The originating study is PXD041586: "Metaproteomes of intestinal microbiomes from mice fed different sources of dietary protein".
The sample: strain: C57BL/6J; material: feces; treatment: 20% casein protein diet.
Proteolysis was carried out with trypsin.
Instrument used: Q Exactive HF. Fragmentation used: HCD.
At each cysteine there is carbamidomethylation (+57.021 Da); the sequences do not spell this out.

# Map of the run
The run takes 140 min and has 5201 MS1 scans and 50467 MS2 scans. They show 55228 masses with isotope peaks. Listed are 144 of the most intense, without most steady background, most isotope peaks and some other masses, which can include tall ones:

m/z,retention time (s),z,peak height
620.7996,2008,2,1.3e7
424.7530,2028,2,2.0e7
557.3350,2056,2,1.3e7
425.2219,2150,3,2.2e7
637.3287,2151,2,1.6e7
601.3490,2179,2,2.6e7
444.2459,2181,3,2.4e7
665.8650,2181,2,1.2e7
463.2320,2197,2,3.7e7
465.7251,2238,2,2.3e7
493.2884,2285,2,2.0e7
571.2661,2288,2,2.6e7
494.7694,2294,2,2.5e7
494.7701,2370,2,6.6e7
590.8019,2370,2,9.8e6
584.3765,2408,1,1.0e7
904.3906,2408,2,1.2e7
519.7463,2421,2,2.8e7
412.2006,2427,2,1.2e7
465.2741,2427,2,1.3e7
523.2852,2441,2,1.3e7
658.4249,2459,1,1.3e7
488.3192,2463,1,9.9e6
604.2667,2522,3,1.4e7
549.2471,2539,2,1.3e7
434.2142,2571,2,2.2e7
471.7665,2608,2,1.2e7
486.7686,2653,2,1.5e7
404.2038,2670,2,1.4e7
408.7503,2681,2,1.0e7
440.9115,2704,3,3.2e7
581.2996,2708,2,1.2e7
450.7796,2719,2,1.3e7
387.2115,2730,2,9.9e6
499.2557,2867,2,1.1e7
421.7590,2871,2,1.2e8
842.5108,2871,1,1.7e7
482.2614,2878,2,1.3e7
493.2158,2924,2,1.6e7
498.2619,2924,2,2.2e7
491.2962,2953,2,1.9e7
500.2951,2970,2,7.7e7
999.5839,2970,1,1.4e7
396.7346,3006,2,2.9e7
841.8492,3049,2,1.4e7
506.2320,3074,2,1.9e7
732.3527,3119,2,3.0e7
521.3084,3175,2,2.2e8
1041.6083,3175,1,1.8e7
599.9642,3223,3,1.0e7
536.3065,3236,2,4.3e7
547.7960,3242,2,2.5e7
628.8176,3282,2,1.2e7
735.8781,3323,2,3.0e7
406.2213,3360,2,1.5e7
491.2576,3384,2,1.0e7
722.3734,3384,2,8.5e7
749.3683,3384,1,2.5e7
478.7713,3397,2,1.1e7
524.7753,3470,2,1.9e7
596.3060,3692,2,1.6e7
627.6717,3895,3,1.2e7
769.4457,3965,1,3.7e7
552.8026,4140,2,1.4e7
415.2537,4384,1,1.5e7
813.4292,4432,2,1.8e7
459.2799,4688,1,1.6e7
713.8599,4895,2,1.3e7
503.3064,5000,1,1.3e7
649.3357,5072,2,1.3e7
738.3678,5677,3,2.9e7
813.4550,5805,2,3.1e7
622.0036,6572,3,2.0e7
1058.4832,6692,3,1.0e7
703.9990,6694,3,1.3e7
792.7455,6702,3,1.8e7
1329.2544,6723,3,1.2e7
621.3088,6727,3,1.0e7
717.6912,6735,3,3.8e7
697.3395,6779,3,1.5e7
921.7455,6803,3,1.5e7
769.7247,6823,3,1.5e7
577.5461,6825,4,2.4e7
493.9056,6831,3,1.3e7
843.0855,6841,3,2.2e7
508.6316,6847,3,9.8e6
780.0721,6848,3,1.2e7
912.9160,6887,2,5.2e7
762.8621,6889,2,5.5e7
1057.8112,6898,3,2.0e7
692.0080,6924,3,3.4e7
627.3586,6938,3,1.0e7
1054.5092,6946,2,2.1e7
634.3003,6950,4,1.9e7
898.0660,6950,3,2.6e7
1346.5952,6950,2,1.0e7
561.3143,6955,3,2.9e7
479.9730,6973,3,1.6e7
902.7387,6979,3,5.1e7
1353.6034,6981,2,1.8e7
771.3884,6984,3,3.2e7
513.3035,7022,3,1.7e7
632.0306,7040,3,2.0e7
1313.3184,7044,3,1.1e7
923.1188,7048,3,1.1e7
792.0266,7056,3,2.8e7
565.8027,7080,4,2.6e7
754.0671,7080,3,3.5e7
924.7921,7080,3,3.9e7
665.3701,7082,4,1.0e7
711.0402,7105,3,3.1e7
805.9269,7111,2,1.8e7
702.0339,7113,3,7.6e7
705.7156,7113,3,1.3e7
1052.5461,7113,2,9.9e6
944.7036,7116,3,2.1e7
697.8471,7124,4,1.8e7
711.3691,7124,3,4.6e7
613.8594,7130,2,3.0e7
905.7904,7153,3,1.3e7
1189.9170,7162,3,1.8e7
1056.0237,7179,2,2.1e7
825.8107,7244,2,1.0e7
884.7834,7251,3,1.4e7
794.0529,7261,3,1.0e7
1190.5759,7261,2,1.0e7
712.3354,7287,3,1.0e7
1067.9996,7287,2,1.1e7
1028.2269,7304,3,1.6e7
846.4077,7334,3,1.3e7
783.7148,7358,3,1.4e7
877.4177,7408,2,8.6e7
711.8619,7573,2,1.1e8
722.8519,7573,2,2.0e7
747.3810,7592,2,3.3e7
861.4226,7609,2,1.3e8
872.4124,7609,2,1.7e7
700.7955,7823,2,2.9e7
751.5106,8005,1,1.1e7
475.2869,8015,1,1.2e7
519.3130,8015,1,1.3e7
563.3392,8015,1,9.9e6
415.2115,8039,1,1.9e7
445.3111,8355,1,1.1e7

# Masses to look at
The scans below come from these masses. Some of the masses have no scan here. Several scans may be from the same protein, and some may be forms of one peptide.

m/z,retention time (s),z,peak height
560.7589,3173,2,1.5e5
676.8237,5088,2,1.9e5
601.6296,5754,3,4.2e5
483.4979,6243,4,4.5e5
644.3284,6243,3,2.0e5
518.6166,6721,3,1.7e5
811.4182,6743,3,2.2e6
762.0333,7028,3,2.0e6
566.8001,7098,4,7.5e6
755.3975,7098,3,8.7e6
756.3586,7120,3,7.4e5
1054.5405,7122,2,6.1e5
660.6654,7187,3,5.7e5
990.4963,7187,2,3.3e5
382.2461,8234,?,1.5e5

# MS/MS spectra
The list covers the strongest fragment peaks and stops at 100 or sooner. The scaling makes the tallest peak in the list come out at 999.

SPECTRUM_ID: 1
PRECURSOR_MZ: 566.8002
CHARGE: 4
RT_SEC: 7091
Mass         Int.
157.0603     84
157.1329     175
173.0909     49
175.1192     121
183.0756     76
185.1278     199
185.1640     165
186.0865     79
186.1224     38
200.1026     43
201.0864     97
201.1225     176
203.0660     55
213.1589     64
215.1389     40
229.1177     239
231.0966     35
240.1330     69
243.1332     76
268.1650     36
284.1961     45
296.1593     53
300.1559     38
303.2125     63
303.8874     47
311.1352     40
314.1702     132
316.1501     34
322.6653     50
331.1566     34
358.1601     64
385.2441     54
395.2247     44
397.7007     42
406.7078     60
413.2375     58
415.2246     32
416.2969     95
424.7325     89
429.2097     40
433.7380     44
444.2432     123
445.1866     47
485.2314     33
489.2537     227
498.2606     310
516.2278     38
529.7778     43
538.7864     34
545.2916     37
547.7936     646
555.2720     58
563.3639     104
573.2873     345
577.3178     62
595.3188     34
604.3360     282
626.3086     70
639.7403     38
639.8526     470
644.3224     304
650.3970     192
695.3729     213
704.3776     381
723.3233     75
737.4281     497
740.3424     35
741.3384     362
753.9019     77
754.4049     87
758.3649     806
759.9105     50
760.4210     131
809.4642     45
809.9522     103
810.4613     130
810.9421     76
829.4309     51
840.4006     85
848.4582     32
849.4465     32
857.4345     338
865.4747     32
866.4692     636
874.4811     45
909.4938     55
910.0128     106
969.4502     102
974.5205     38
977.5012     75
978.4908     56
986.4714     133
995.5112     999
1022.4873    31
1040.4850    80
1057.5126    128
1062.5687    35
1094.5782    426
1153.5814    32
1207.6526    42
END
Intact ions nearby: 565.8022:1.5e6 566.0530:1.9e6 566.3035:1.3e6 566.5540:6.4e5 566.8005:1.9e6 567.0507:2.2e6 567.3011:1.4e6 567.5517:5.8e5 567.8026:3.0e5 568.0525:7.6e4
Call: KSDLEANVEALVEESSFLKR [almost certain]
From: Keratin, type II cuticular Hb5 (Krt85, Q9Z2T6, Mus musculus) (or a close relative), a common contaminant
Peaks accounted for:
ion	m/z
AL-CO internal	157.1329
EA-CO internal	173.0909
y1	175.1192
EA-H2O internal	183.0756
AL internal	185.1278
LV-CO internal	185.1640
AN internal	186.0865
EA internal	201.0864
DL-CO internal	201.1225
SD internal	203.0660
LV internal	213.1589
LE-CO internal	215.1389
DL internal	229.1177
LE internal	243.1332
ALV internal	284.1961
LEA-H2O internal	296.1593
VEA internal	300.1559
y2	303.2125
LEA internal	314.1702
SDL internal	316.1501
b6^2+	322.6653
b3	331.1566
DLE internal	358.1601
VEAL internal	413.2375
y3	416.2969
y7-H2O^2+	424.7325
y7^2+	433.7380
b4	444.2432
b9-NH3^2+	485.2314
y8-H2O^2+	489.2537
y8^2+	498.2606
y9-H2O^2+	538.7864
a5	545.2916
y9^2+	547.7936
b5-H2O	555.2720
y4	563.3639
b5	573.2873
y10^2+	604.3360
b6-H2O	626.3086
y11^2+	639.8526
b6	644.3224
y5	650.3970
y12-H2O^2+	695.3729
y12^2+	704.3776
y6	737.4281
b7-NH3	741.3384
y13^2+	753.9019
y13^2+ isotope	754.4049
b7	758.3649
b8-NH3	840.4006
y7-H2O	848.4582
y7-NH3	849.4465
b8	857.4345
y7	866.4692
b9-NH3	969.4502
y8-H2O	977.5012
y8-NH3	978.4908
b9	986.4714
y8	995.5112
b10-NH3	1040.4850
b10	1057.5126
y9	1094.5782
y10	1207.6526

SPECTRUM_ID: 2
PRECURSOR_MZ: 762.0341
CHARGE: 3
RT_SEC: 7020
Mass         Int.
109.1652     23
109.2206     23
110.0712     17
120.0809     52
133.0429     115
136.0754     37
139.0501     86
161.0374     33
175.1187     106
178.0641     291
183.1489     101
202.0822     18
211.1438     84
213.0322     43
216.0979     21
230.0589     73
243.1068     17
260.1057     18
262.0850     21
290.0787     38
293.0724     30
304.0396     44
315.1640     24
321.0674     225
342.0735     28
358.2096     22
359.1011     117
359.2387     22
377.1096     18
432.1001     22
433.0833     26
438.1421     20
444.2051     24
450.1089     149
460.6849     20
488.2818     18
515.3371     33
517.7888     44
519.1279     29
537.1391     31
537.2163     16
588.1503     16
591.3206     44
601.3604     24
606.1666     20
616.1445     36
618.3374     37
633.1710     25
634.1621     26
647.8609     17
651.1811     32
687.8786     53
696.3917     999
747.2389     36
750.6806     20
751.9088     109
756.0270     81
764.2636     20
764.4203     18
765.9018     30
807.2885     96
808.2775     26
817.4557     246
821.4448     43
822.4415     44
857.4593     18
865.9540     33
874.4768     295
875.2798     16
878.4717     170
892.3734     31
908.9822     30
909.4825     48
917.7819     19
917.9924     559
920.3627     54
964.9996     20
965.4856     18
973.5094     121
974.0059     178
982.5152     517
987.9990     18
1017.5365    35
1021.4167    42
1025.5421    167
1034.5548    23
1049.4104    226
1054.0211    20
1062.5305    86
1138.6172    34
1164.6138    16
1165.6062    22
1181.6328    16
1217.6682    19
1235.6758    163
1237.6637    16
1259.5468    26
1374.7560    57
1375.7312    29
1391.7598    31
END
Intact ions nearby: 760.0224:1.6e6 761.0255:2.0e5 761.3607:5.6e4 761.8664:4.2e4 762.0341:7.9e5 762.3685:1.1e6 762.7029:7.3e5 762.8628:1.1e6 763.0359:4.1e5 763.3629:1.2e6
Call: CCESNLEPLFGGYIEALRR [almost certain]
From: Keratin, type II cuticular Hb5 (Krt85, Q9Z2T6, Mus musculus) (or a close relative), a common contaminant
Peaks accounted for:
ion	m/z
immonium F	120.0809
a1	133.0429
immonium Y	136.0754
y1	175.1187
PL-CO internal	183.1489
SN internal	202.0822
PL internal	211.1438
CE-CO internal	262.0850
CE internal	290.0787
a2	293.0724
SNL internal	315.1640
b2	321.0674
PLF internal	358.2096
CES-H2O internal	359.1011
CES internal	377.1096
b3-H2O	432.1001
ESNL internal	444.2051
b3	450.1089
y4	515.3371
y9^2+	517.7888
b4-H2O	519.1279
b4	537.1391
y10^2+	591.3206
b5-H2O	633.1710
b5-NH3	634.1621
y11^2+	647.8609
b5	651.1811
y12-NH3^2+	687.8786
y12^2+	696.3917
b6-NH3	747.2389
y13-H2O^2+	751.9088
parent-H2O^3+	756.0270
b6	764.2636
y14^2+	817.4557
y15-NH3^2+	865.9540
y15^2+	874.4768
y16-H2O^2+	908.9822
y16-NH3^2+	909.4825
y16^2+	917.9924
y17-H2O^2+	973.5094
y17-NH3^2+	974.0059
y17^2+	982.5152
y9-NH3	1017.5365
y9	1034.5548
y18-NH3^2+	1054.0211
y18^2+	1062.5305
y10-NH3	1164.6138
y10	1181.6328
y12-NH3	1374.7560
y12	1391.7598

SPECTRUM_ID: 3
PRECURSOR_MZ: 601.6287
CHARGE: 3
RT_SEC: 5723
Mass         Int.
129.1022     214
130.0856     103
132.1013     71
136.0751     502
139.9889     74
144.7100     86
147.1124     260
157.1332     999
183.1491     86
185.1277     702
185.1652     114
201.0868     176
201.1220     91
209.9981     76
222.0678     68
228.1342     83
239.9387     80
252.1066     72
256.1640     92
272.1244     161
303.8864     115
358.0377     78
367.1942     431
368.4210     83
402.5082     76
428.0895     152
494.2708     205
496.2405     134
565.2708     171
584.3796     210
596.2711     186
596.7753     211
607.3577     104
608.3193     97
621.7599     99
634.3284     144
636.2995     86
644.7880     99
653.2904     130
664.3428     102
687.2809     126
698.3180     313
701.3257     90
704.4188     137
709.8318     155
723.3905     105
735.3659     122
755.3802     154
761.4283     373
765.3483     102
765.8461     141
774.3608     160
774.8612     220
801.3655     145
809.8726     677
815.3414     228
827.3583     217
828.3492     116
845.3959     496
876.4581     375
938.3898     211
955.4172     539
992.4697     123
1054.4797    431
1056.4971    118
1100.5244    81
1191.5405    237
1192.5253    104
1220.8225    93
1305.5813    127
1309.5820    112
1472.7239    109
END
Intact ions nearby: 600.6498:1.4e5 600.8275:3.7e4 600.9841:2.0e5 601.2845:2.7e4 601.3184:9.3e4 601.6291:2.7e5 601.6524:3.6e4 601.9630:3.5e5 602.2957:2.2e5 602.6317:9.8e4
Call: LAAELNHVQEAMEGYK [almost certain]
From: Keratin, type II cuticular Hb5 (Krt85, Q9Z2T6, Mus musculus) (or a close relative), a common contaminant
Peaks accounted for:
ion	m/z
y1-H2O	129.1022
y1-NH3	130.0856
immonium Y	136.0751
y1	147.1124
a2	157.1332
b2	185.1277
AE internal	201.0868
LN internal	228.1342
NH internal	252.1066
b3	256.1640
AAE internal	272.1244
y3	367.1942
y4	496.2405
y10^2+	596.2711
y10^2+ isotope	596.7753
y11-NH3^2+	644.7880
y11^2+	653.2904
y6	698.3180
y12-NH3^2+	701.3257
y12^2+	709.8318
y13-H2O^2+	765.3483
y13-NH3^2+	765.8461
y13^2+	774.3608
y13^2+ isotope	774.8612
y14-NH3^2+	801.3655
y14^2+	809.8726
y7	827.3583
y15^2+	845.3959
y8-NH3	938.3898
y8	955.4172
y9	1054.4797
y10	1191.5405
y11	1305.5813

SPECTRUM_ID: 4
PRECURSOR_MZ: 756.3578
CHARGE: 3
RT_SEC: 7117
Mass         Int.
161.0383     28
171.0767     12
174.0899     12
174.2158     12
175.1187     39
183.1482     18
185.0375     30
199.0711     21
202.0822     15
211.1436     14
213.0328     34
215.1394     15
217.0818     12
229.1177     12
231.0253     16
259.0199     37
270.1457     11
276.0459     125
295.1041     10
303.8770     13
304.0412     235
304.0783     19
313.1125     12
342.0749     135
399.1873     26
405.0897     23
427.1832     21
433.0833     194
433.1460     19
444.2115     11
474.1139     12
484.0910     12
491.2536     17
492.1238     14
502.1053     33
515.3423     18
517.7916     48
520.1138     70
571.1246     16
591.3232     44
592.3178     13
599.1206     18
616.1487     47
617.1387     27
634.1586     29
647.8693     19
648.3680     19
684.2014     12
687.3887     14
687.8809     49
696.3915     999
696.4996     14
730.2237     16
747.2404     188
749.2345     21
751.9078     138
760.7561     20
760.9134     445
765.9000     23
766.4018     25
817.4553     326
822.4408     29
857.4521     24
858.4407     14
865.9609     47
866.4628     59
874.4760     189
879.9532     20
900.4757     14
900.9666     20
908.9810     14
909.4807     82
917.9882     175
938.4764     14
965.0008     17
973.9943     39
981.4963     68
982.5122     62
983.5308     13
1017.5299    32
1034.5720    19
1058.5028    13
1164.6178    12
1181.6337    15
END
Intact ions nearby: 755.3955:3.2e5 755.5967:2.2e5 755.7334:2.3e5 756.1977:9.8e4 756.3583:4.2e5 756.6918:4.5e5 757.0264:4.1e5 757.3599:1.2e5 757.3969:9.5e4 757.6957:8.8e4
Call: unknown

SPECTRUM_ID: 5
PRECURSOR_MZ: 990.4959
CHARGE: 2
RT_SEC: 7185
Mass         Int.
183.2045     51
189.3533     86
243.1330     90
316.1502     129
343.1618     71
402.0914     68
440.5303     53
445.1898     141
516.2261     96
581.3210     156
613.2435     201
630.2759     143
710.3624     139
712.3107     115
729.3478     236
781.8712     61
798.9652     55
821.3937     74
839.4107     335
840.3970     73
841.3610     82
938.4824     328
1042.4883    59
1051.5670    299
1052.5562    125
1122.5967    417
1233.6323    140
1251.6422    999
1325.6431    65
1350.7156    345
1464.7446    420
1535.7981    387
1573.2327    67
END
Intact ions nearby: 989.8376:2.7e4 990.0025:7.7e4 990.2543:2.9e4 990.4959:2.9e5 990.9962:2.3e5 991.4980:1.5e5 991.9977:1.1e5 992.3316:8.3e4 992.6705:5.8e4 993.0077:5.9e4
Call: SDLEANVEALVEESSFLK [almost certain]
From: Keratin, type II cuticular Hb5 (Krt85, Q9Z2T6, Mus musculus) (or a close relative), a common contaminant
Peaks accounted for:
ion	m/z
LE internal	243.1330
b3	316.1502
NVE internal	343.1618
b4	445.1898
b5	516.2261
y5	581.3210
b6-NH3	613.2435
b6	630.2759
y6	710.3624
b7-NH3	712.3107
b7	729.3478
y7-H2O	821.3937
y7	839.4107
b8-NH3	841.3610
y8	938.4824
b10	1042.4883
y9	1051.5670
y10	1122.5967
y11-H2O	1233.6323
y11	1251.6422
y12	1350.7156
y13	1464.7446
y14	1535.7981

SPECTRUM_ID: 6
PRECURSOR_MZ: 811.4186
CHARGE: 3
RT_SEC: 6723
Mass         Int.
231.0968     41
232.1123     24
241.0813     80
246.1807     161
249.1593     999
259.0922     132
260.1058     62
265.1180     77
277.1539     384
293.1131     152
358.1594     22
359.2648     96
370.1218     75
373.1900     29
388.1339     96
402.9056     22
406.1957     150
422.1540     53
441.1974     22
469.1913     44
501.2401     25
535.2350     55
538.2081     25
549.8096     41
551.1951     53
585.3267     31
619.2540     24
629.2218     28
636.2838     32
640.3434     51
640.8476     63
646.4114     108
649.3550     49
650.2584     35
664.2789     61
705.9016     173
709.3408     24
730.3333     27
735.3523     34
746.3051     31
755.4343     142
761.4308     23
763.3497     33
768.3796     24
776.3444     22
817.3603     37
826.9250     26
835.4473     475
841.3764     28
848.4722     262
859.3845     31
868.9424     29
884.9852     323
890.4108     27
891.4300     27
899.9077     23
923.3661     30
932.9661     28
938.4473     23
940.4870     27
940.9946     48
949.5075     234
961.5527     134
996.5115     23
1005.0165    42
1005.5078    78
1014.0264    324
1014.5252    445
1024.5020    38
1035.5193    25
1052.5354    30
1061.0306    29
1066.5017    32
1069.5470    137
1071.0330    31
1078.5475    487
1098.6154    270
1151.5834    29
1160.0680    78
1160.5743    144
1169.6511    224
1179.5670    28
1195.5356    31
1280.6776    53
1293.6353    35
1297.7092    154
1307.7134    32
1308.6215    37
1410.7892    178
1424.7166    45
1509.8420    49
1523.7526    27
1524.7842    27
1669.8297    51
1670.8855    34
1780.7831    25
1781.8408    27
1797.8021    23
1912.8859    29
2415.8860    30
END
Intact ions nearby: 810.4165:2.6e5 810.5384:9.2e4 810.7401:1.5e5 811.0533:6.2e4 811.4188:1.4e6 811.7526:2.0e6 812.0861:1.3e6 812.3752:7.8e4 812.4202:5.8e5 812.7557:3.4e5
Call: LYEEEVCVLQAHISDTSVIVK [almost certain]
From: Keratin, type II cuticular Hb5 (Krt85, Q9Z2T6, Mus musculus) (or a close relative), a common contaminant
Peaks accounted for:
ion	m/z
EE-CO internal	231.0968
VC-CO internal	232.1123
EE-H2O internal	241.0813
y2	246.1807
a2	249.1593
EE internal	259.0922
VC internal	260.1058
YE-CO internal	265.1180
b2	277.1539
YE internal	293.1131
EEV internal	358.1594
y3	359.2648
EEE-H2O internal	370.1218
CVL internal	373.1900
EEE internal	388.1339
b3	406.1957
YEE internal	422.1540
b4	535.2350
y10^2+	549.8096
YEEE internal	551.1951
y11^2+	585.3267
a5	636.2838
y12-H2O^2+	640.3434
y12-NH3^2+	640.8476
y6	646.4114
y12^2+	649.3550
b5	664.2789
y13^2+	705.9016
a6	735.3523
y14^2+	755.4343
y7	761.4308
b6	763.3497
y15-NH3^2+	826.9250
y15^2+	835.4473
y8	848.4722
y16^2+	884.9852
y17-H2O^2+	940.4870
y17-NH3^2+	940.9946
y17^2+	949.5075
y9	961.5527
y18-H2O^2+	1005.0165
y18-NH3^2+	1005.5078
y18^2+	1014.0264
y18^2+ isotope	1014.5252
y19-H2O^2+	1069.5470
y19^2+	1078.5475
y10	1098.6154
y20^2+	1160.0680
y20^2+ isotope	1160.5743
y11	1169.6511
y12-NH3	1280.6776
y12	1297.7092
y13	1410.7892
y14	1509.8420

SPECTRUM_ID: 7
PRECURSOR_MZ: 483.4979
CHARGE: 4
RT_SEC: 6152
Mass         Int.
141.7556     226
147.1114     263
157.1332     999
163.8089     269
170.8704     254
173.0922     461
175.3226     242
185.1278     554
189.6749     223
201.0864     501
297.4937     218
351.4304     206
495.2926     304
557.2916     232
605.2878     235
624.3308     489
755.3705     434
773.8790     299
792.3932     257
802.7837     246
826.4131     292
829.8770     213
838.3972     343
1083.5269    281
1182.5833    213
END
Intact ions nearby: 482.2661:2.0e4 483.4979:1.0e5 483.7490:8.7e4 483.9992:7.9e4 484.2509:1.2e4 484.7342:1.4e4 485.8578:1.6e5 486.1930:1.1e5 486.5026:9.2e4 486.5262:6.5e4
Relative to scan 3, this peptide measures about 128.10 Da heavier. Recurring here: that scan's b2 and y1. Moved by the same mass: scan 3's y3 to 495.2926 (y4 here), y4 to 624.3308 (y5 here), y6 to 826.4131 (y7 here), y8 to 1083.5269 (y9 here), y9 to 1182.5833 (y10 here).
Call: LAAELNHVQEAMEGYKK [almost certain]
From: Keratin, type II cuticular Hb5 (Krt85, Q9Z2T6, Mus musculus) (or a close relative), a common contaminant
Peaks accounted for:
ion	m/z
y1	147.1114
a2	157.1332
AE-CO internal	173.0922
b2	185.1278
AE internal	201.0864
y4	495.2926
y5	624.3308
y6	755.3705
y13^2+	773.8790
y7	826.4131
y14-NH3^2+	829.8770
y14^2+	838.3972
y9	1083.5269
y10	1182.5833

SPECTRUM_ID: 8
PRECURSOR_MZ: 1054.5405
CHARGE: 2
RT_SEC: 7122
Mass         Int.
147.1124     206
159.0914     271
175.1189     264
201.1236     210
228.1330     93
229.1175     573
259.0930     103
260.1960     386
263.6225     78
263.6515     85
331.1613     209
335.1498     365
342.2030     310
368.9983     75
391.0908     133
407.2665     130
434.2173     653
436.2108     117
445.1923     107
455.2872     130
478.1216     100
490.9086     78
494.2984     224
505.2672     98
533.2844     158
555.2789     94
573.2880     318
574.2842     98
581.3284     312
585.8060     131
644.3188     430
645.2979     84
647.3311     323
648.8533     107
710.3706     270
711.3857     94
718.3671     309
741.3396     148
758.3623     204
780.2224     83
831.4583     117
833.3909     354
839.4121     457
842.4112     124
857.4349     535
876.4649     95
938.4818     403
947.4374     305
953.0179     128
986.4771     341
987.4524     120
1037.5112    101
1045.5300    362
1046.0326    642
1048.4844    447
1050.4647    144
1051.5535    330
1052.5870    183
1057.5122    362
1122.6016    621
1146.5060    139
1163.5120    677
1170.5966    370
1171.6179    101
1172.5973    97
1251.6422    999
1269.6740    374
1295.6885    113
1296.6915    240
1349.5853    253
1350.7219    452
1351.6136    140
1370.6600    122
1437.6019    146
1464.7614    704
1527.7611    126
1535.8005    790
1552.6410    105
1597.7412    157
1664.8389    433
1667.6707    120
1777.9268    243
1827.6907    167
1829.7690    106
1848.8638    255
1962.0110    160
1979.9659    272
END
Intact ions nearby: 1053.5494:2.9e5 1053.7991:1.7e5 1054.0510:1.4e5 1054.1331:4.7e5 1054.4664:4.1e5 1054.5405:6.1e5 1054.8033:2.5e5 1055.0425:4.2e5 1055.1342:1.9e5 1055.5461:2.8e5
Against scan 5, the neutral mass is about 128.09 Da heavier. Shared peaks include that scan's y7, y8, y9, y10, y11, y12, y13 and y14. Shifted by that mass: that scan's b4 to 573.2880 (b5 here), b5 to 644.3188 (b6 here), b6 to 758.3623 (b7 here), b7 to 857.4349 (b8 here), b10 to 1170.5966 (b11 here).
Call: KSDLEANVEALVEESSFLK [almost certain]
From: Keratin, type II cuticular Hb5 (Krt85, Q9Z2T6, Mus musculus) (or a close relative), a common contaminant
Peaks accounted for:
ion	m/z
y1	147.1124
DL-CO internal	201.1236
DL internal	229.1175
EE internal	259.0930
y2	260.1960
b3	331.1613
LVE internal	342.2030
y3	407.2665
SDLE internal	445.1923
y4	494.2984
b5-H2O	555.2789
b5	573.2880
y5	581.3284
b11^2+	585.8060
b6	644.3188
y6	710.3706
b7-NH3	741.3396
b7	758.3623
y7	839.4121
b16-H2O^2+	842.4112
b8	857.4349
y8	938.4818
b9	986.4771
parent-H2O^2+	1045.5300
parent-NH3^2+	1046.0326
y9	1051.5535
b10	1057.5122
y10	1122.6016
b11	1170.5966
y11	1251.6422
b12	1269.6740
y12	1350.7219
y13	1464.7614
b14	1527.7611
y14	1535.8005
b15-NH3	1597.7412
y15	1664.8389
y16	1777.9268
b17	1848.8638
y18	1979.9659

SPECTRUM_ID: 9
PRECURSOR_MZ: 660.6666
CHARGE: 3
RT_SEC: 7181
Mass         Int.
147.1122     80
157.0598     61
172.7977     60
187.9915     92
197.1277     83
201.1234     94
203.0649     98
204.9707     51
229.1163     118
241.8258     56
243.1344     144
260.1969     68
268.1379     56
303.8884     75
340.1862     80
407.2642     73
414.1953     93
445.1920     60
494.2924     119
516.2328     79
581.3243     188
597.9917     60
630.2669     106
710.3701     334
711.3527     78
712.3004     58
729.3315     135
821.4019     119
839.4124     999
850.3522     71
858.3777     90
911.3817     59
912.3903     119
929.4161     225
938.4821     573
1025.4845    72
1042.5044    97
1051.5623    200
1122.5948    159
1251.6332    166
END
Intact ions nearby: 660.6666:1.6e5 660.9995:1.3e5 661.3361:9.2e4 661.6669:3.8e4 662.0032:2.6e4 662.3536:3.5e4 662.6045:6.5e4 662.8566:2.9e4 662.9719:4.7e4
The same neutral mass as scan 5, in a different charge state and at about the same time. The peaks in common include scan 5's b10, y5, y6, y7, y8, y9, y10 and y11.
Call: SDLEANVEALVEESSFLK [almost certain]
From: Keratin, type II cuticular Hb5 (Krt85, Q9Z2T6, Mus musculus) (or a close relative), a common contaminant
Peaks accounted for:
ion	m/z
y1	147.1122
DL-CO internal	201.1234
b2	203.0649
DL internal	229.1163
LE internal	243.1344
y2	260.1969
y3	407.2642
EANV internal	414.1953
b4	445.1920
y4	494.2924
b5	516.2328
y5	581.3243
b6	630.2669
y6	710.3701
b7	729.3315
y7-H2O	821.4019
y7	839.4124
b8	858.3777
b9-NH3	912.3903
b9	929.4161
y8	938.4821
b10-NH3	1025.4845
b10	1042.5044
y9	1051.5623
y10	1122.5948
y11	1251.6332

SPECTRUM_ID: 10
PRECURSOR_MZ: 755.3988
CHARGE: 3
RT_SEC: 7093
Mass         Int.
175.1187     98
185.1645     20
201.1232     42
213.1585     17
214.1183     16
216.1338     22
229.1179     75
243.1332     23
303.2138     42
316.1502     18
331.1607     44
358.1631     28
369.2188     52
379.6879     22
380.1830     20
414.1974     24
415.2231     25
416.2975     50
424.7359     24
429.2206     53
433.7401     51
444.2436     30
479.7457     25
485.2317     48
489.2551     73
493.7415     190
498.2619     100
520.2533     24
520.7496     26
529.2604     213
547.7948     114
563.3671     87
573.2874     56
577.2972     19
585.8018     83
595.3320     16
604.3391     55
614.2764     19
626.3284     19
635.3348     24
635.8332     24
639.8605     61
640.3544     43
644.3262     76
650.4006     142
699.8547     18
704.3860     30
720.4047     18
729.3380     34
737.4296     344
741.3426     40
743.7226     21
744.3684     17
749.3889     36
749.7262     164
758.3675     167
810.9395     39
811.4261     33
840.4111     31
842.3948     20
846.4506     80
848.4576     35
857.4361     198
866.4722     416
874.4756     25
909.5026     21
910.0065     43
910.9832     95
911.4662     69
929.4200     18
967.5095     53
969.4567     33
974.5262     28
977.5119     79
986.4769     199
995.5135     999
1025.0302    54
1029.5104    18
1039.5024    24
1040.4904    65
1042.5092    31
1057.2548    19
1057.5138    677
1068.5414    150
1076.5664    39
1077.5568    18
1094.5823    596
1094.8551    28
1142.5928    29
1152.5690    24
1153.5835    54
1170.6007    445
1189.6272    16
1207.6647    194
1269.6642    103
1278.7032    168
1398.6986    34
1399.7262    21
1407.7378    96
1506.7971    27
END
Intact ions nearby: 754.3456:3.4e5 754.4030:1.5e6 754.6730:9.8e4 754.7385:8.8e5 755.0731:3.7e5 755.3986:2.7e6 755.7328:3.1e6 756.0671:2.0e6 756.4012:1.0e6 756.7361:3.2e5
The same neutral mass as scan 1, in a different charge state and at about the same time. Recurring here: scan 1's y7^2+, y8, y8^2+, y9, y9^2+, y10, y10^2+ and y11^2+.
Call: KSDLEANVEALVEESSFLKR [almost certain]
From: Keratin, type II cuticular Hb5 (Krt85, Q9Z2T6, Mus musculus) (or a close relative), a common contaminant
Peaks accounted for:
ion	m/z
y1	175.1187
LV-CO internal	185.1645
DL-CO internal	201.1232
LV internal	213.1585
NV internal	214.1183
b2	216.1338
DL internal	229.1179
LE internal	243.1332
y2	303.2138
SDL internal	316.1502
b3	331.1607
DLE internal	358.1631
y6^2+	369.2188
b7^2+	379.6879
EANV internal	414.1974
y3	416.2975
y7-H2O^2+	424.7359
b8^2+	429.2206
y7^2+	433.7401
b4	444.2436
b9-NH3^2+	485.2317
y8-H2O^2+	489.2551
b9^2+	493.7415
y8^2+	498.2619
b10-H2O^2+	520.2533
b10-NH3^2+	520.7496
b10^2+	529.2604
y9^2+	547.7948
y4	563.3671
b5	573.2874
b11^2+	585.8018
y10-H2O^2+	595.3320
y10^2+	604.3391
b12-H2O^2+	626.3284
b12^2+	635.3348
b12^2+ isotope	635.8332
y11^2+	639.8605
b6	644.3262
y5	650.4006
b13^2+	699.8547
y6-NH3	720.4047
y6	737.4296
b7-NH3	741.3426
parent-H2O^3+	749.3889
parent-NH3^3+	749.7262
b7	758.3675
y14^2+	810.9395
b8-NH3	840.4111
y15^2+	846.4506
y7-H2O	848.4576
b8	857.4361
y7	866.4722
y17^2+	967.5095
b9-NH3	969.4567
y8-H2O	977.5119
b9	986.4769
y8	995.5135
y18^2+	1025.0302
b10-H2O	1039.5024
b10-NH3	1040.4904
b10	1057.5138
y19^2+	1068.5414
y9-H2O	1076.5664
y9-NH3	1077.5568
y9	1094.5823
b11-NH3	1153.5835
b11	1170.6007
y10	1207.6647
b12	1269.6642
y11	1278.7032
b13	1398.6986
y12	1407.7378

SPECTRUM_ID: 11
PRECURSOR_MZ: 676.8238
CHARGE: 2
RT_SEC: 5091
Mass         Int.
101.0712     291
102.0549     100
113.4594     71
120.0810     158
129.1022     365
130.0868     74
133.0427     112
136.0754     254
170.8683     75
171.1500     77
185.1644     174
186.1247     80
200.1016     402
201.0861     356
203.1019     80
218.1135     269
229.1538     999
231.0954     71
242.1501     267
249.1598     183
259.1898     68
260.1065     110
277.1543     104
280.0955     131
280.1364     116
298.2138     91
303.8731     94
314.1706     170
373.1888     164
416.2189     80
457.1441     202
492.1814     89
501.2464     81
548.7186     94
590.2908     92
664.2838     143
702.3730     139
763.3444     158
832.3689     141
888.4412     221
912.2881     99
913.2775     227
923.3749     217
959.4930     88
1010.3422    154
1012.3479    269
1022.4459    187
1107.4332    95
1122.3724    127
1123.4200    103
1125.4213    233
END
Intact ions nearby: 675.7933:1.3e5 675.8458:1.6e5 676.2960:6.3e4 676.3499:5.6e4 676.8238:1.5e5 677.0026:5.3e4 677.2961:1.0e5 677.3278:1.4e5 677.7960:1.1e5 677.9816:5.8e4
Against scan 6, this peptide measures about 1079.60 Da lighter. Shared peaks include that scan's b2, b5 and b6. Moved by the same mass: scan 6's y12 to 218.1135 (y2 here).
Call: LYEEEVCVLQA [almost certain]
From: Keratin, type II cuticular Hb5 (Krt85, Q9Z2T6, Mus musculus) (or a close relative), a common contaminant
Peaks accounted for:
ion	m/z
immonium Q	101.0712
immonium E	102.0549
immonium C(cam)	133.0427
immonium Y	136.0754
y2-H2O	200.1016
y2-NH3	201.0861
y2	218.1135
a2	249.1598
b2	277.1543
y3-NH3	314.1706
CVL internal	373.1888
CVLQ internal	501.2464
y5	590.2908
b5	664.2838
b6	763.3444
b7	923.3749
b8	1022.4459

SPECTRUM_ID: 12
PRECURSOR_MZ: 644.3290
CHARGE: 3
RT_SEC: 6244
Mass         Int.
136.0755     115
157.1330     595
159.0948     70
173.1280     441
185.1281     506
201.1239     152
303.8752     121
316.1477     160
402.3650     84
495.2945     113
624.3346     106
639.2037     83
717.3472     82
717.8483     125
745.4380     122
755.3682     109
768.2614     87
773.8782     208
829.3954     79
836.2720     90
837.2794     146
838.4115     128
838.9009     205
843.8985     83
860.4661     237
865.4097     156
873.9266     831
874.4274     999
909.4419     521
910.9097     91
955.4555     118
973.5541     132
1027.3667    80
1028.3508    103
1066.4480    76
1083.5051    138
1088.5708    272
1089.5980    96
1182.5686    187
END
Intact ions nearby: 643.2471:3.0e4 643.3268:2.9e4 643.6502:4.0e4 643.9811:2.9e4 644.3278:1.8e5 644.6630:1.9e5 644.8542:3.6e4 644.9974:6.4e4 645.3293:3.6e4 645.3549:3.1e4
Same neutral mass as scan 7, in a different charge state, but 2 min later. Shared peaks include scan 7's b2, y4, y5, y6, y9, y10, y13^2+ and y14^2+.
Call: LAAELNHVQEAMEGYKK [almost certain]
From: Keratin, type II cuticular Hb5 (Krt85, Q9Z2T6, Mus musculus) (or a close relative), a common contaminant
Peaks accounted for:
ion	m/z
immonium Y	136.0755
a2	157.1330
b2	185.1281
y4	495.2945
y5	624.3346
y12^2+	717.3472
y12^2+ isotope	717.8483
y6	755.3682
y13^2+	773.8782
y14-H2O^2+	829.3954
y14^2+	838.4115
y15-NH3^2+	865.4097
y15^2+	873.9266
y15^2+ isotope	874.4274
y16^2+	909.4419
y8	955.4555
y9	1083.5051
y10	1182.5686

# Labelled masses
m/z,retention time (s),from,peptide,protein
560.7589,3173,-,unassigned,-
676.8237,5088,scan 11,LYEEEVCVLQA,"Krt85 (or a close relative), a contaminant"
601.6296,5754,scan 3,LAAELNHVQEAMEGYK,"Krt85 (or a close relative), a contaminant"
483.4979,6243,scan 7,LAAELNHVQEAMEGYKK,"Krt85 (or a close relative), a contaminant"
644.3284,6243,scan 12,LAAELNHVQEAMEGYKK,"Krt85 (or a close relative), a contaminant"
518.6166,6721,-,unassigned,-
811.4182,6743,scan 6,LYEEEVCVLQAHISDTSVIVK,"Krt85 (or a close relative), a contaminant"
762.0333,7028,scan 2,CCESNLEPLFGGYIEALRR,"Krt85 (or a close relative), a contaminant"
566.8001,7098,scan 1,KSDLEANVEALVEESSFLKR,"Krt85 (or a close relative), a contaminant"
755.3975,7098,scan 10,KSDLEANVEALVEESSFLKR,"Krt85 (or a close relative), a contaminant"
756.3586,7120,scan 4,unassigned,-
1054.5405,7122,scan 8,KSDLEANVEALVEESSFLK,"Krt85 (or a close relative), a contaminant"
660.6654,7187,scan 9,SDLEANVEALVEESSFLK,"Krt85 (or a close relative), a contaminant"
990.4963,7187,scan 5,SDLEANVEALVEESSFLK,"Krt85 (or a close relative), a contaminant"
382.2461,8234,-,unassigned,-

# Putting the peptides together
- Scans 1, 2, 3, 5, 6, 7, 8, 9, 10, 11 and 12: 8 peptides of Keratin, type II cuticular Hb5 (Krt85, Q9Z2T6, Mus musculus), a common contaminant. These scans cover residues 163-181, 193-209 and 239-279 of its 507 residues.